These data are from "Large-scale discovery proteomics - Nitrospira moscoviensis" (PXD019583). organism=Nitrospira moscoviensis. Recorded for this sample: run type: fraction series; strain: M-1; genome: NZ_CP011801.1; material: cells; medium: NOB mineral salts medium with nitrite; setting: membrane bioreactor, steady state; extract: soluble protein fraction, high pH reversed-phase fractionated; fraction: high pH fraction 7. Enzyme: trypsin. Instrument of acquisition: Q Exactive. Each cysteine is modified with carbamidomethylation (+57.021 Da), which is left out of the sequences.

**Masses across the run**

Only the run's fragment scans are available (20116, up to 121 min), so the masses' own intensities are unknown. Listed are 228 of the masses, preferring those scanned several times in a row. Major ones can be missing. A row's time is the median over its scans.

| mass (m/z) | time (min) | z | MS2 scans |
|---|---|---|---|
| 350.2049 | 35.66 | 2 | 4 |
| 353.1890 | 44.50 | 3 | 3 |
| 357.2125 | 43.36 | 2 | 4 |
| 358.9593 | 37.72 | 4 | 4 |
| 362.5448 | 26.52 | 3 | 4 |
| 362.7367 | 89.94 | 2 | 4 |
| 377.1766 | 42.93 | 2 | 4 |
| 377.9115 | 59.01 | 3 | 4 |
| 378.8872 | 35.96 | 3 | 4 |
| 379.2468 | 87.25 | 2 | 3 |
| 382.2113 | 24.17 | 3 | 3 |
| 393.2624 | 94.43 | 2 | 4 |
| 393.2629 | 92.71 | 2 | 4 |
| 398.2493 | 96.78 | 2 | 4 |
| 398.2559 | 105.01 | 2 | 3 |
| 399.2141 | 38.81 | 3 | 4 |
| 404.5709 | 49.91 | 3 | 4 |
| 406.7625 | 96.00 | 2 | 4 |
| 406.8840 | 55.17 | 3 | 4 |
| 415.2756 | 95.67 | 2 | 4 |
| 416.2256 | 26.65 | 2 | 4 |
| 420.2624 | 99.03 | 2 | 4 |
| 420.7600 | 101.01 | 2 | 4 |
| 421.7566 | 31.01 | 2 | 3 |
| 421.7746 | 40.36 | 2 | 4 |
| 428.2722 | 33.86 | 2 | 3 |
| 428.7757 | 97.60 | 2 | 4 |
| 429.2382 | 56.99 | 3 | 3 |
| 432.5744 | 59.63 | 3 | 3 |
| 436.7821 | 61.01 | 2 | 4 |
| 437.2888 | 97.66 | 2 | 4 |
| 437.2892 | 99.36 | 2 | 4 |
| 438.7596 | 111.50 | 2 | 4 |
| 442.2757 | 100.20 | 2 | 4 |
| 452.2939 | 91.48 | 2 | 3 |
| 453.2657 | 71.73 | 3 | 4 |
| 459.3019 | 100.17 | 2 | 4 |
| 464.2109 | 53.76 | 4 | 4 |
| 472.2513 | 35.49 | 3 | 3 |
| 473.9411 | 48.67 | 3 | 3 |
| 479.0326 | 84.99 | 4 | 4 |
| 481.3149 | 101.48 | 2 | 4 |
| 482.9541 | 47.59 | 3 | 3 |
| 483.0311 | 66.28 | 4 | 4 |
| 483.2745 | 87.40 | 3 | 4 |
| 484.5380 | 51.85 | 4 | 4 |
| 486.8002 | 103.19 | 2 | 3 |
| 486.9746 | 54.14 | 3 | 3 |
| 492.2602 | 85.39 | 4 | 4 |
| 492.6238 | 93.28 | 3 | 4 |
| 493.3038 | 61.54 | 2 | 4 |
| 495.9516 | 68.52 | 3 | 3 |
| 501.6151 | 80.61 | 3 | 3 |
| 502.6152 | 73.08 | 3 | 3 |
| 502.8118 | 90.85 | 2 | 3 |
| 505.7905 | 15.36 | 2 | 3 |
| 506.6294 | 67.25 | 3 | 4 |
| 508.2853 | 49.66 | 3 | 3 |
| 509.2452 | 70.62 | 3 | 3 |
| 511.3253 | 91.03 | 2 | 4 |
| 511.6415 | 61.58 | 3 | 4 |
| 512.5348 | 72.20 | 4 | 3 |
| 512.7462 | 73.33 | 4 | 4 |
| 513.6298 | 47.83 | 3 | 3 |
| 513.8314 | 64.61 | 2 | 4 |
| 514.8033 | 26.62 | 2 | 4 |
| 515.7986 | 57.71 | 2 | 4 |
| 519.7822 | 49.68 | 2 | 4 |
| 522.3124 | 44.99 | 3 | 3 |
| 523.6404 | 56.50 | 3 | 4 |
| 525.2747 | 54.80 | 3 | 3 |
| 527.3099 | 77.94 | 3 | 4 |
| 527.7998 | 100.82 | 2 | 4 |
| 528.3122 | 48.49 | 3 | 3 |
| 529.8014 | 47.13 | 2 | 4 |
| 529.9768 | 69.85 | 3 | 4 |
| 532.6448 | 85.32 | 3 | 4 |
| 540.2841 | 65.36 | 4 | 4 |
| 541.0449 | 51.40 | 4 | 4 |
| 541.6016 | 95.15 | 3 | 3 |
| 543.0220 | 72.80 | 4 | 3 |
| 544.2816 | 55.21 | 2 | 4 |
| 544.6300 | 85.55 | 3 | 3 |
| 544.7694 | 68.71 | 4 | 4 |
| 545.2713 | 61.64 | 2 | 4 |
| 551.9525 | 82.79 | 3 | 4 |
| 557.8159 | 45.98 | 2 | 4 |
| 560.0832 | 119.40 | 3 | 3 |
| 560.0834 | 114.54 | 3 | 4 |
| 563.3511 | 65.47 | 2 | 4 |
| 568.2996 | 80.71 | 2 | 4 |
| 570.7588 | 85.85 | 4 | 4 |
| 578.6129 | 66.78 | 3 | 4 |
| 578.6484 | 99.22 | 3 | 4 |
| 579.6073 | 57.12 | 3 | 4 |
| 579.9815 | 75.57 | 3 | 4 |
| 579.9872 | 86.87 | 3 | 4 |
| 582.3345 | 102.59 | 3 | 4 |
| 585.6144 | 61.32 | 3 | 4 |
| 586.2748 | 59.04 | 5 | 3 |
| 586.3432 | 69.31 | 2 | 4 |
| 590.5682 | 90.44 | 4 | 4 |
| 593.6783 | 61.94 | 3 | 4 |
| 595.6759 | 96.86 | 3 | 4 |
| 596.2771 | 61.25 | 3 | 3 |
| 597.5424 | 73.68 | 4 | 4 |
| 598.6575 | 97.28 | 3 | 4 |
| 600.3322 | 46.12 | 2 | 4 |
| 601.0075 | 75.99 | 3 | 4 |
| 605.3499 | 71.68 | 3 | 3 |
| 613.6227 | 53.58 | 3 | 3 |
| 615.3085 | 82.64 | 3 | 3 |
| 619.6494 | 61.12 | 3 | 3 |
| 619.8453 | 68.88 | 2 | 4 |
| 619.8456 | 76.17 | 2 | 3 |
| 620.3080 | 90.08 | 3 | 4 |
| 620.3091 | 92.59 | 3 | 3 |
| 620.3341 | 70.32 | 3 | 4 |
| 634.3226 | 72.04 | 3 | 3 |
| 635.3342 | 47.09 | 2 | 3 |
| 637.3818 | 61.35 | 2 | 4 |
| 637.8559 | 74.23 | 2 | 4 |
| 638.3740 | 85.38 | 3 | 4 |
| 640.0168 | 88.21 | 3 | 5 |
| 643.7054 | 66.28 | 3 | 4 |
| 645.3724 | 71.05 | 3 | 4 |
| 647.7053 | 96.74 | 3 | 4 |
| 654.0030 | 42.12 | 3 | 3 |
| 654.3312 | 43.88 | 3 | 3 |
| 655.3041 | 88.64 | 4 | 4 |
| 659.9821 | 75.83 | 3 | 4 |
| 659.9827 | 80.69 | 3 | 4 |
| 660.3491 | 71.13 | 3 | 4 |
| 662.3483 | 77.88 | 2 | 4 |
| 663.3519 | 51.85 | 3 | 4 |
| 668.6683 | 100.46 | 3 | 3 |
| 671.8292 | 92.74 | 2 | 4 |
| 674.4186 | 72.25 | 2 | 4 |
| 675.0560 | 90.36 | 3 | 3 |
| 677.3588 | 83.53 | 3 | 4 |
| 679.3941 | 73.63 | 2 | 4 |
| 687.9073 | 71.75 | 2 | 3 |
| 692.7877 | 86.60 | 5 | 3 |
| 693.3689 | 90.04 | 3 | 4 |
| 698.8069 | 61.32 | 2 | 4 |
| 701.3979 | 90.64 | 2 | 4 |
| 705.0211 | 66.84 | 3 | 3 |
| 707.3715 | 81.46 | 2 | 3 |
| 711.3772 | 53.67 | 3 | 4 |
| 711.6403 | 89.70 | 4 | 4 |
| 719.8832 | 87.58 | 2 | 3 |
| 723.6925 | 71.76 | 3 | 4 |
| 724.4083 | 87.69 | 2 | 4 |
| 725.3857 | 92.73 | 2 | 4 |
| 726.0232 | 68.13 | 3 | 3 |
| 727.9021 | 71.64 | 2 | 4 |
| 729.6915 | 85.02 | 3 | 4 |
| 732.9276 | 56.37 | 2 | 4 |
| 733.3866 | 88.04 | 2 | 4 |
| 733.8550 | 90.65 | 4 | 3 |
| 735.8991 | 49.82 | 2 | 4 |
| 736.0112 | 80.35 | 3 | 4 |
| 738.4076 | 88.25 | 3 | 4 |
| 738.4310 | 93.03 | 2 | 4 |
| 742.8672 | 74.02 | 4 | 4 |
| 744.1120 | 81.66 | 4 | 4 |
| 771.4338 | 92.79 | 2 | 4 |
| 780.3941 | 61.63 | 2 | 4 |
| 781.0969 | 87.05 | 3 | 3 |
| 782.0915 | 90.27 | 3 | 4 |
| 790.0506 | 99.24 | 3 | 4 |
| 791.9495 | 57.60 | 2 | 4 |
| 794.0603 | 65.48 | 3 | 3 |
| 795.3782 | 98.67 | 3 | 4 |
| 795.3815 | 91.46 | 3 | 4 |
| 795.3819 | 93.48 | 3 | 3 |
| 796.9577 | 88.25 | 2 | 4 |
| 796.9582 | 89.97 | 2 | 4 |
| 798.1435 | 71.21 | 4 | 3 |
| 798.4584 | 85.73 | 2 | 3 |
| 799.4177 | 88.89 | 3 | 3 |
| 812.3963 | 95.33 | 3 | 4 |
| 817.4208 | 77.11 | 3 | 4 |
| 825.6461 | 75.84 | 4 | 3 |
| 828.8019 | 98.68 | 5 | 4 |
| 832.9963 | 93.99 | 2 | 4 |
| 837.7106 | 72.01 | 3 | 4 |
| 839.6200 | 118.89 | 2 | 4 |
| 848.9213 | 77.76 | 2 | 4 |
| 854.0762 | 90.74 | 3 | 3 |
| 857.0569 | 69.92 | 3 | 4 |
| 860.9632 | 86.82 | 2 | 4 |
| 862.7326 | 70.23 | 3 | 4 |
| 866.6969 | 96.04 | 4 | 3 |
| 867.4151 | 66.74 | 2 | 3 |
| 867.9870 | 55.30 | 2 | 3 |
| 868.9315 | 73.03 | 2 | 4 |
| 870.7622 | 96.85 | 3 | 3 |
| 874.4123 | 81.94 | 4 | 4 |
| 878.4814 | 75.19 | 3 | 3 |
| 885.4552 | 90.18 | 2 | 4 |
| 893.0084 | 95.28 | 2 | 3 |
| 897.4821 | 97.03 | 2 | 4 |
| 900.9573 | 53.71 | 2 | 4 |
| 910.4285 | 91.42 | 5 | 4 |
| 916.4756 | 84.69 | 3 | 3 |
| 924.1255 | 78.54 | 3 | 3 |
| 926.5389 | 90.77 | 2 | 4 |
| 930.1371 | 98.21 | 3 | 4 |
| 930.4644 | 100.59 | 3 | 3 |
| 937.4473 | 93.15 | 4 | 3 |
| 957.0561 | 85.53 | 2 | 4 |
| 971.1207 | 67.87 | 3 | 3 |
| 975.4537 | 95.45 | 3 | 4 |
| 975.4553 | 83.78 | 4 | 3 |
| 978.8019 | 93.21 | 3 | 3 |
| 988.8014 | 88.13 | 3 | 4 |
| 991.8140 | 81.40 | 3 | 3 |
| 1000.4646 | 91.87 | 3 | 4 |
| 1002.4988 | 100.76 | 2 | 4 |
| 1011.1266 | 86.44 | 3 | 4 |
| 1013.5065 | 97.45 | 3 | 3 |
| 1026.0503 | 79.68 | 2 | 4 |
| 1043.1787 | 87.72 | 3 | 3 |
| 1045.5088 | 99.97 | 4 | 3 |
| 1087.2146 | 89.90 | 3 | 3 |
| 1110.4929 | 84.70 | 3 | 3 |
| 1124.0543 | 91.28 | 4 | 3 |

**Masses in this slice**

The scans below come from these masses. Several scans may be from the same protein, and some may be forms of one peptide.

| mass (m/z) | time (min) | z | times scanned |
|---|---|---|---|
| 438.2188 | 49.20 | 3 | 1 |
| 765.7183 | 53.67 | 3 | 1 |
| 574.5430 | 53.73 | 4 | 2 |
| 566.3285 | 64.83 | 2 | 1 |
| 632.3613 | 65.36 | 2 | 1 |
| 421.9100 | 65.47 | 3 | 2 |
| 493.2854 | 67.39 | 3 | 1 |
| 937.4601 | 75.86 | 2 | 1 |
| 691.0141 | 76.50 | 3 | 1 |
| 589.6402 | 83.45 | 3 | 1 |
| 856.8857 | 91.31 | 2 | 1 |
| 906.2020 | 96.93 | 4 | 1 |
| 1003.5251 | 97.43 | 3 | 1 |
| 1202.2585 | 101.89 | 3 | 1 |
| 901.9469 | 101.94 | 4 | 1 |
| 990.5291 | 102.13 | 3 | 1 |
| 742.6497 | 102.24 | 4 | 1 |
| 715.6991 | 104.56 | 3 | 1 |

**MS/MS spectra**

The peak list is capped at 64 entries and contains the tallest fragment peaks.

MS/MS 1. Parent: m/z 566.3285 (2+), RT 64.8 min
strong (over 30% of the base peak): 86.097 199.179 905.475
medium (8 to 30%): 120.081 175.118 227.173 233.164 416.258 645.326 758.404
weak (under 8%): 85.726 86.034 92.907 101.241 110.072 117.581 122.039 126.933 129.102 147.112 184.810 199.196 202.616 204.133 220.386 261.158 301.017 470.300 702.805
Candidate: IIFINDAGLR, 99%
Source protein: histidine kinase (NITMOv2_3991, A0A0K2GHE1)
Annotation:
175.118 y1
416.258 y4
645.326 y6
758.404 y7
905.475 y8
227.173 b2
199.179 a2
233.164 int. IF-28
261.158 int. IF
86.097 immonium L/I
120.081 immonium F

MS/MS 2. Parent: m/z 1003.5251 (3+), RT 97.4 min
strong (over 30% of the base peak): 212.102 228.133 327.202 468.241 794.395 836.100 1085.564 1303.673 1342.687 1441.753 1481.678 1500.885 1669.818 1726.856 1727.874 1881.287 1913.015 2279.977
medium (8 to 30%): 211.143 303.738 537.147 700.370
Candidate: NLVGADQATGAVAIGDIVQEGQTVQFHLR via the M+1 peak, 60%; else something unlisted, 40%
Source protein: FIST C-domain domain-containing protein (NITMOv2_0239, A0A0K2G6V2), if the peptide is right
Annotation:
1085.564 y9
1342.687 y11
1441.753 y12
1726.856 y15
228.133 b2
327.202 b3
1303.673 y25-18^2+

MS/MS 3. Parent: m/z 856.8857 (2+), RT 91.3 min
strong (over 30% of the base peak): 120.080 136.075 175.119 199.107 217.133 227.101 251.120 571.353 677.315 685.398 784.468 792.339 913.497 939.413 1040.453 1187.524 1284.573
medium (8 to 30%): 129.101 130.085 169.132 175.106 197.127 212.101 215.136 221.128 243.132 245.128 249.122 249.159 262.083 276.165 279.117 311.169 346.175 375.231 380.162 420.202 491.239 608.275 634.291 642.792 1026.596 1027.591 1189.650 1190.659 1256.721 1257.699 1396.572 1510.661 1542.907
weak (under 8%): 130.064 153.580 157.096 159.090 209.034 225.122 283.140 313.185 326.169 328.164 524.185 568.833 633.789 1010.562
Candidate: TTPEPFTFDWANMR, 99%
Source protein: Putative Peptidase, family M48 (NITMOv2_4560, A0A0K2GJA6)
Annotation:
175.119 y1
420.202 y3
491.239 y4
677.315 y5
792.339 y6
939.413 y7
1040.453 y8
1187.524 y9
1284.573 y10
642.792 y10^2+
1510.661 y12
633.789 y10-18^2+
634.291 y10-17^2+
1396.572 y11-17
175.106 a2
328.164 int. PFT-18
346.175 int. PFT
120.080 immonium F
159.090 immonium W

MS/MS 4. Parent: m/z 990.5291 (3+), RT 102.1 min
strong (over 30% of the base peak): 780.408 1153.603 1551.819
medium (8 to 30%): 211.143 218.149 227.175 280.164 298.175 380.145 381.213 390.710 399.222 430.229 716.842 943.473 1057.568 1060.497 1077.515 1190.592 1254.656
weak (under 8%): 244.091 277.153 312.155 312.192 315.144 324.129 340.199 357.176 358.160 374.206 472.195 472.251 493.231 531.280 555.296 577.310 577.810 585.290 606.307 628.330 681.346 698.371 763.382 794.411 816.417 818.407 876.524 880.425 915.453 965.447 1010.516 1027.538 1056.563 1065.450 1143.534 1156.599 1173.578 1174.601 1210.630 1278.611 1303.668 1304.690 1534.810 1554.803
Candidate: LLLDENLSEYLLPSITPLYPQSGHVR via the M+2 peak, 90%
Source protein: DUF5615 domain-containing protein (NITMOv2_3591, A0A0K2GGA5)
Annotation:
555.296 y5
780.408 y7
390.710 y7^2+
943.473 y8
1056.563 y9
1153.603 y10
577.310 y10^2+
1254.656 y11
1551.819 y14
227.175 b2
698.371 b6
1027.538 b9
1190.592 b10
1303.668 b11
763.382 y7-17
1534.810 y14-17
681.346 b6-17
1010.516 b9-17
1173.578 b10-17
211.143 int. LP
244.091 int. EN
277.153 int. YL
280.164 int. LPS-18
298.175 int. LPS
312.192 int. ITP
357.176 int. ENL
358.160 int. LDE
374.206 int. PLY
380.145 int. SEY
399.222 int. PSIT
493.231 int. LSEY
577.810 y10^2+ isotope
1057.568 y9 isotope

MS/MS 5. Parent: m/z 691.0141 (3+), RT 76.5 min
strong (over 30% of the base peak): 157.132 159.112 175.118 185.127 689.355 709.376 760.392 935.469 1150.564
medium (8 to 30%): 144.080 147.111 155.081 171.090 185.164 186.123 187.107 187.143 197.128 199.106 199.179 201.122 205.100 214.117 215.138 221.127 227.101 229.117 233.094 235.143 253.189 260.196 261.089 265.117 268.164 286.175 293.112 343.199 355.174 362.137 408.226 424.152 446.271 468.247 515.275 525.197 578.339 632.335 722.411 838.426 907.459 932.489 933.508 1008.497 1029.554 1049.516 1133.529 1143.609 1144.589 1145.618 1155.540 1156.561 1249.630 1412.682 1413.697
Candidate: IALTMEYVTNPEMGAFKR, 98%
Source protein: Putative 2-oxoglutarate-Fe(II) oxygenase superfamily (NITMOv2_0492, A0A0K2G7K3)
Annotation:
175.118 y1
578.339 y5
709.376 y6
838.426 y7
935.469 y8
468.247 y8^2+
1049.516 y9
1150.564 y10
1249.630 y11
1412.682 y12
185.127 b2
1133.529 y10-17
157.132 a2
268.164 int. ALT-18
286.175 int. ALT
362.137 int. TME
424.152 int. MEY
525.197 int. TMEY
1413.697 y12 isotope

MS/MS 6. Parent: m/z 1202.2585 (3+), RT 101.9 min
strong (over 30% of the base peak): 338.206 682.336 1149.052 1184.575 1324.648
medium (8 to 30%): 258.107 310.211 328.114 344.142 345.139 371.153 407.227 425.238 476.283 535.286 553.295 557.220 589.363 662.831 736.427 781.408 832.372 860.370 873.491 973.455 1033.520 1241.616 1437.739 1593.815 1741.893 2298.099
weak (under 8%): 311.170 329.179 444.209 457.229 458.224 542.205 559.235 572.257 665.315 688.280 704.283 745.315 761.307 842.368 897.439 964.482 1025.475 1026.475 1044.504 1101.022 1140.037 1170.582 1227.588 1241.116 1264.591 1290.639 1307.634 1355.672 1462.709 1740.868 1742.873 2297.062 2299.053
Candidate: [Gln->pyro-Glu]-QLLSQEVDEVIAPGSEGEFGVLPGHCHFLSTLR, 99%
Source protein: ATP synthase epsilon chain (atpC, A0A0K2G708)
Annotation:
476.283 y4
589.363 y5
736.427 y6
873.491 y7
1033.520 y8
1170.582 y9
1227.588 y10
1324.648 y11
662.831 y11^2+
1437.739 y12
1593.815 y14
1149.052 y21^2+
1184.575 y22^2+
1241.116 y23^2+
1290.639 y24^2+
338.206 b3
425.238 b4
553.295 b5
682.336 b6
781.408 b7
1025.475 b9
1307.634 y11-17
1140.037 y21-18^2+
407.227 b4-18
535.286 b5-18
665.315 b6-17
310.211 a3
258.107 int. QE
311.170 int. LSQ-18
329.179 int. LSQ
344.142 int. EVD
345.139 int. SQE
371.153 int. PGSE
444.209 int. SQEV
457.229 int. DEVI
458.224 int. LSQE
557.220 int. PGSEGE
1241.616 y23^2+ isotope

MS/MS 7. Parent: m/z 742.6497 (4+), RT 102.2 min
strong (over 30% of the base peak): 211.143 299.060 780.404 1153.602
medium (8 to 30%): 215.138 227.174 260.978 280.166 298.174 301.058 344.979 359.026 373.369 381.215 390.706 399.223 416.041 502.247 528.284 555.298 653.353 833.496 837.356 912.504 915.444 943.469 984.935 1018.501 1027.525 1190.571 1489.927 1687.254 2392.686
Candidate: LLLDENLSEYLLPSITPLYPQSGHVR, 90%
Source protein: DUF5615 domain-containing protein (NITMOv2_3591, A0A0K2GGA5)
Annotation:
555.298 y5
780.404 y7
390.706 y7^2+
943.469 y8
1153.602 y10
227.174 b2
1027.525 b9
211.143 int. LP
215.138 int. IT
280.166 int. LPS-18
298.174 int. LPS
399.223 int. PSIT

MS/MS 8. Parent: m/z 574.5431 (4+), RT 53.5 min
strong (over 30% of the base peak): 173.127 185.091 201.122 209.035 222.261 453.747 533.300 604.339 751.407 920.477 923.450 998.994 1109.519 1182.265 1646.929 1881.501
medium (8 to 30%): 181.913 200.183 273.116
Candidate: PSLSSTSSRPTTGFHFAASLSR via the M+1 peak, 60%; else something unlisted, 40%
Source protein: FIST C-domain domain-containing protein (NITMOv2_0239, A0A0K2G6V2), if the peptide is right
Annotation:
533.300 y5
604.339 y6
751.407 y7
998.994 y19^2+
185.091 b2

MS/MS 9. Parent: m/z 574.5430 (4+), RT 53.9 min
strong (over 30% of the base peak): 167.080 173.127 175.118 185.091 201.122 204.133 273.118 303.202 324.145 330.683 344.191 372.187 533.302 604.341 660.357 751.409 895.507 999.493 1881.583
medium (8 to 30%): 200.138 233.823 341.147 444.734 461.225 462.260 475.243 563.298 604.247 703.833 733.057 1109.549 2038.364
Candidate: PSLSSTSSRPTTGFHFAASLSR via the M+1 peak, 90%
Source protein: FIST C-domain domain-containing protein (NITMOv2_0239, A0A0K2G6V2)
Annotation:
175.118 y1
462.260 y4
533.302 y5
604.341 y6
751.409 y7
444.734 y8^2+
185.091 b2
167.080 b2-18

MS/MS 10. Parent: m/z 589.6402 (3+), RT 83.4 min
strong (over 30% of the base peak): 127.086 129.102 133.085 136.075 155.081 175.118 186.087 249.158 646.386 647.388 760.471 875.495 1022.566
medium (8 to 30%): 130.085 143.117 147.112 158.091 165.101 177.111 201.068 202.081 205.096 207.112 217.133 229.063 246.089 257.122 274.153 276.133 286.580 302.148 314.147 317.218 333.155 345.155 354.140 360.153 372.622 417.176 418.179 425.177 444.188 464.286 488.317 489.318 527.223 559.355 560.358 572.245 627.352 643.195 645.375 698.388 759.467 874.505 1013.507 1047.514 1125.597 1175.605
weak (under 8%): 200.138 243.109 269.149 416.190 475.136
Candidate: LYSNLKDSFAYFGLK via the M+1 peak, 95%
Source protein: Putative 2-oxoglutarate-Fe(II) oxygenase superfamily (NITMOv2_0492, A0A0K2G7K3)
Annotation:
147.112 y1
317.218 y3
464.286 y4
627.352 y5
698.388 y6
1047.514 y9
1175.605 y10
129.102 y1-18
130.085 y1-17
249.158 a2
136.075 immonium Y

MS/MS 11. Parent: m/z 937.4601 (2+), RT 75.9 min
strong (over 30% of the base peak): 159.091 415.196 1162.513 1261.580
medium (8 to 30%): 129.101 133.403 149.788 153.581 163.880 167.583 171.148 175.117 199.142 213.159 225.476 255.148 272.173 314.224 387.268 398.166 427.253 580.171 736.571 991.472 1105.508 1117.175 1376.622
Candidate: VVWLDVGNCSNQDLVR, 99%
Source protein: DUF5615 domain-containing protein (NITMOv2_3591, A0A0K2GGA5)
Annotation:
175.117 y1
387.268 y3
991.472 y8
1105.508 y9
1162.513 y10
1261.580 y11
1376.622 y12
199.142 b2
171.148 a2
213.159 int. LV
415.196 int. WLD
159.091 immonium W

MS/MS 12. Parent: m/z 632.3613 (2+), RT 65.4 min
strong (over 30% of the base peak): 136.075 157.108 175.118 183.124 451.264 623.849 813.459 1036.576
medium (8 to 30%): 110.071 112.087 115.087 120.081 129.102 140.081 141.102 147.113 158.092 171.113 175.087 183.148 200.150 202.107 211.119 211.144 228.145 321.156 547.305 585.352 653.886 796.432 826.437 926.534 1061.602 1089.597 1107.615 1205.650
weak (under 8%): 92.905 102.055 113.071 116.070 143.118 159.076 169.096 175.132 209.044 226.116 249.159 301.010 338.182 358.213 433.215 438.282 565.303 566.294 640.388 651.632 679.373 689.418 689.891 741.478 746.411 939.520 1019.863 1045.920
Candidate: RAPLFLDLYR, 99%
Source protein: Putative 2-oxoglutarate-Fe(II) oxygenase superfamily (NITMOv2_0492, A0A0K2G7K3)
Annotation:
175.118 y1
338.182 y2
451.264 y3
566.294 y4
679.373 y5
826.437 y6
939.520 y7
1036.576 y8
1107.615 y9
228.145 b2
438.282 b4
585.352 b5
813.459 b7
926.534 b8
1089.597 b9
157.108 y1-18
158.092 y1-17
321.156 y2-17
211.119 b2-17
796.432 b7-17
200.150 a2
1061.602 a9
623.849 parent-17^2+
141.102 int. AP-28
169.096 int. AP
183.148 int. PL-28
211.144 int. PL
358.213 int. PLF
112.087 immonium R-17
120.081 immonium F
136.075 immonium Y

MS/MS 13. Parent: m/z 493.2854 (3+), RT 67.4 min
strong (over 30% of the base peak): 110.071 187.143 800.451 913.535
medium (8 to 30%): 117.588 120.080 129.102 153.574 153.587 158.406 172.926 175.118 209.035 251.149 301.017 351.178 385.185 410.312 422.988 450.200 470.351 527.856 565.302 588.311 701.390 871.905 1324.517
Candidate: TLNVHIVLANLDR, 90%
Source protein: Ribosomal protein L11 methyltransferase (prmA, A0A0K2G996)
Annotation:
175.118 y1
588.311 y5
701.390 y6
800.451 y7
913.535 y8
565.302 b5
187.143 a2
251.149 int. HI
110.071 immonium H

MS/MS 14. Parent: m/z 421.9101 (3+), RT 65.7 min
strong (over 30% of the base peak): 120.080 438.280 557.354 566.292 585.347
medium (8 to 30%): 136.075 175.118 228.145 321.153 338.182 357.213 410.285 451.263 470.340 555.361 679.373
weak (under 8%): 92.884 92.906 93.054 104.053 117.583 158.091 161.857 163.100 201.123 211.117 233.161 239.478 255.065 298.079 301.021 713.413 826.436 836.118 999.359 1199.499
The same neutral mass as scan 12, in a different charge state and at about the same time. Shared peaks include scan 12's b4, b5, y1, y2, y3, y4, y5 and y6.
Candidate: RAPLFLDLYR, 99%
Source protein: Putative 2-oxoglutarate-Fe(II) oxygenase superfamily (NITMOv2_0492, A0A0K2G7K3)
Annotation:
175.118 y1
338.182 y2
451.263 y3
566.292 y4
679.373 y5
826.436 y6
228.145 b2
163.100 b3^2+
438.280 b4
585.347 b5
158.091 y1-17
321.153 y2-17
211.117 b2-17
410.285 a4
557.354 a5
120.080 immonium F
136.075 immonium Y

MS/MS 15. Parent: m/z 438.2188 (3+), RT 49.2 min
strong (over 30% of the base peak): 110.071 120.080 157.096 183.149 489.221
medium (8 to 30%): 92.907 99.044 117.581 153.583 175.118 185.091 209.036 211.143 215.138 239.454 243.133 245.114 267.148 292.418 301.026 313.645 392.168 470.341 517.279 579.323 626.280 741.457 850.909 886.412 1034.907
Candidate: SPLELFHPGCR, 99%
Source protein: histidine kinase (NITMOv2_3991, A0A0K2GHE1)
Annotation:
175.118 y1
392.168 y3
489.221 y4
245.114 y4^2+
626.280 y5
313.645 y5^2+
185.091 b2
157.096 a2
183.149 int. PL-28
211.143 int. PL
215.138 int. LE-28
243.133 int. LE
110.071 immonium H
120.080 immonium F

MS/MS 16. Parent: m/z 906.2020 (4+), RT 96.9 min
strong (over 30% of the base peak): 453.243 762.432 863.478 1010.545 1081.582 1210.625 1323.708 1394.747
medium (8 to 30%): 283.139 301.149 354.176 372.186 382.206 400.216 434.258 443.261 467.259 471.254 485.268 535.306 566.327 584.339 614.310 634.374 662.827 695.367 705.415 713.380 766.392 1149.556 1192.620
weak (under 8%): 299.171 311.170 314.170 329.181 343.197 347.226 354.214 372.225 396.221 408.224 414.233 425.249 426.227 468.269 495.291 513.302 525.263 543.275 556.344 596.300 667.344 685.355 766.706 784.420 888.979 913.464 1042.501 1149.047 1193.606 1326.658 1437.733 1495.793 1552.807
Relative to scan 6, this peptide measures about 17.03 Da heavier. Shared peaks include that scan's y11^2+, y12 and y21^2+. Moved by the same mass: scan 6's b9 to 1042.501.
Candidate: QLLSQEVDEVIAPGSEGEFGVLPGHCHFLSTLR, 60%; else something unlisted, 40%
Source protein: ATP synthase epsilon chain (atpC, A0A0K2G708), if the peptide is right
Annotation:
614.310 y10^2+
662.827 y11^2+
1437.733 y12
1149.047 y21^2+
913.464 b8
1042.501 b9
372.225 y3-17
1149.556 y21^2+ isotope

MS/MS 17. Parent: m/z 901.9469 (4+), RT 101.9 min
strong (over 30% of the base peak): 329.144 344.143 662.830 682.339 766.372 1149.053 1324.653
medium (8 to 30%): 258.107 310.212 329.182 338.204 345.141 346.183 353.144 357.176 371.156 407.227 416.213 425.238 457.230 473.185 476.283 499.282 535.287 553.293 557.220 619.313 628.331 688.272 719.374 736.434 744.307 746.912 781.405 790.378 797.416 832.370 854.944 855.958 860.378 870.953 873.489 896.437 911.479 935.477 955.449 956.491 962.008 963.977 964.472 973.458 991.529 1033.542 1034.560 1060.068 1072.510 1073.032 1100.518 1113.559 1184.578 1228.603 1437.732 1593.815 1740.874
The same neutral mass as scan 6, at another charge and at about the same time. The peaks in common include scan 6's y7, y8, y11, y11^2+, y12, y14, y21^2+ and y22^2+.
Candidate: [Gln->pyro-Glu]-QLLSQEVDEVIAPGSEGEFGVLPGHCHFLSTLR, 99%
Source protein: ATP synthase epsilon chain (atpC, A0A0K2G708)
Annotation:
476.283 y4
736.434 y6
873.489 y7
1033.542 y8
1324.653 y11
662.830 y11^2+
1437.732 y12
719.374 y12^2+
1593.815 y14
797.416 y14^2+
1740.874 y15
870.953 y15^2+
935.477 y16^2+
963.977 y17^2+
1100.518 y20^2+
1149.053 y21^2+
766.372 y21^3+
1184.578 y22^2+
338.204 b3
425.238 b4
553.293 b5
682.339 b6
781.405 b7
896.437 b8
407.227 b4-18
535.287 b5-18
310.212 a3
258.107 int. QE
329.182 int. LSQ
344.143 int. EVD
345.141 int. SQE
357.176 int. QEV
371.156 int. PGSE
457.230 int. DEVI
473.185 int. EVDE
557.220 int. PGSEGE
964.472 y17^2+ isotope

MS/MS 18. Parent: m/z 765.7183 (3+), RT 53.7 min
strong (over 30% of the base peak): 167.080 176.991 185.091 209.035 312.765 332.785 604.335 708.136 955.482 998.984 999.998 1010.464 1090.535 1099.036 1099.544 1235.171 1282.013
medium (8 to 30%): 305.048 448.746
Candidate: PSLSSTSSRPTTGFHFAASLSR via the M+1 peak, 60%; else something unlisted, 40%
Source protein: FIST C-domain domain-containing protein (NITMOv2_0239, A0A0K2G6V2), if the peptide is right
Annotation:
604.335 y6
955.482 y18^2+
998.984 y19^2+
1099.036 y21^2+
185.091 b2
1090.535 y21-17^2+
167.080 b2-18
1099.544 y21^2+ isotope

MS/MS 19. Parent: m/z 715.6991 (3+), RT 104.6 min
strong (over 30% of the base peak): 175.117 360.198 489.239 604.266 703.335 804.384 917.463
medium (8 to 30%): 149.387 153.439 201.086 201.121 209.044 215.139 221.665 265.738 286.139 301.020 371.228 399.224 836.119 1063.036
Candidate: LDGIIQSAMDAIITVDEGQR, 90%
Source protein: histidine kinase (NITMOv2_3991, A0A0K2GHE1)
Annotation:
175.117 y1
360.198 y3
489.239 y4
604.266 y5
703.335 y6
804.384 y7
917.463 y8
286.139 b3
399.224 b4
201.121 a2
371.228 a4
215.139 int. IT

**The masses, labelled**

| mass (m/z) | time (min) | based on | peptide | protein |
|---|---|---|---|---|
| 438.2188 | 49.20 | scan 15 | SPLELFHPGCR | histidine kinase (A0A0K2GHE1) |
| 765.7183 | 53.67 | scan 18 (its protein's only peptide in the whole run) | PSLSSTSSRPTTGFHFAASLSR via the M+1 peak (uncertain) | FIST C-domain domain-containing protein (A0A0K2G6V2), if the peptide is right (rests on one peptide) |
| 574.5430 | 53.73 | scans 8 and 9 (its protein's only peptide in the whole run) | PSLSSTSSRPTTGFHFAASLSR via the M+1 peak | FIST C-domain domain-containing protein (A0A0K2G6V2) (rests on one peptide) |
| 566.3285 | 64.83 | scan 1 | IIFINDAGLR | histidine kinase (A0A0K2GHE1) |
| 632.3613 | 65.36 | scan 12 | RAPLFLDLYR | Putative 2-oxoglutarate-Fe(II) oxygenase superfamily (A0A0K2G7K3) |
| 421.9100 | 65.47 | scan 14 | RAPLFLDLYR | Putative 2-oxoglutarate-Fe(II) oxygenase superfamily (A0A0K2G7K3) |
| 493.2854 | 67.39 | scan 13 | TLNVHIVLANLDR | prmA |
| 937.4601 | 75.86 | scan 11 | VVWLDVGNCSNQDLVR | DUF5615 domain-containing protein (A0A0K2GGA5) |
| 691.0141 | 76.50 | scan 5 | IALTMEYVTNPEMGAFKR | Putative 2-oxoglutarate-Fe(II) oxygenase superfamily (A0A0K2G7K3) |
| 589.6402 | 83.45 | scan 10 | LYSNLKDSFAYFGLK via the M+1 peak | Putative 2-oxoglutarate-Fe(II) oxygenase superfamily (A0A0K2G7K3) |
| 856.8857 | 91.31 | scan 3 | TTPEPFTFDWANMR | Putative Peptidase, family M48 (A0A0K2GJA6) |
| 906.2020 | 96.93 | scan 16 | QLLSQEVDEVIAPGSEGEFGVLPGHCHFLSTLR (uncertain) | atpC, if the peptide is right |
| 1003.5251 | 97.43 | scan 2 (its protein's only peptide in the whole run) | NLVGADQATGAVAIGDIVQEGQTVQFHLR via the M+1 peak (uncertain) | FIST C-domain domain-containing protein (A0A0K2G6V2), if the peptide is right (rests on one peptide) |
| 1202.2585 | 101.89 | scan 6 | [Gln->pyro-Glu]-QLLSQEVDEVIAPGSEGEFGVLPGHCHFLSTLR | atpC |
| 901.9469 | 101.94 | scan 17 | [Gln->pyro-Glu]-QLLSQEVDEVIAPGSEGEFGVLPGHCHFLSTLR | atpC |
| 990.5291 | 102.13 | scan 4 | LLLDENLSEYLLPSITPLYPQSGHVR via the M+2 peak | DUF5615 domain-containing protein (A0A0K2GGA5) |
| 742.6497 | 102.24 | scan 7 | LLLDENLSEYLLPSITPLYPQSGHVR | DUF5615 domain-containing protein (A0A0K2GGA5) |
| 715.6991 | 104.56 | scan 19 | LDGIIQSAMDAIITVDEGQR | histidine kinase (A0A0K2GHE1) |

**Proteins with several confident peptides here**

- Scans 1, 15 and 19: 3 peptides of histidine kinase (NITMOv2_3991, A0A0K2GHE1). These scans cover residues 160-179, 308-317 and 331-341 of its 637 residues.
- Scans 4, 7 and 11: 2 peptides of DUF5615 domain-containing protein (NITMOv2_3591, A0A0K2GGA5). These scans cover residues 4-29 and 72-87 of its 116 residues.
- Scans 5, 10, 12 and 14: 3 peptides of Putative 2-oxoglutarate-Fe(II) oxygenase superfamily (NITMOv2_0492, A0A0K2G7K3). These scans cover residues 84-93 and 208-240 of its 252 residues.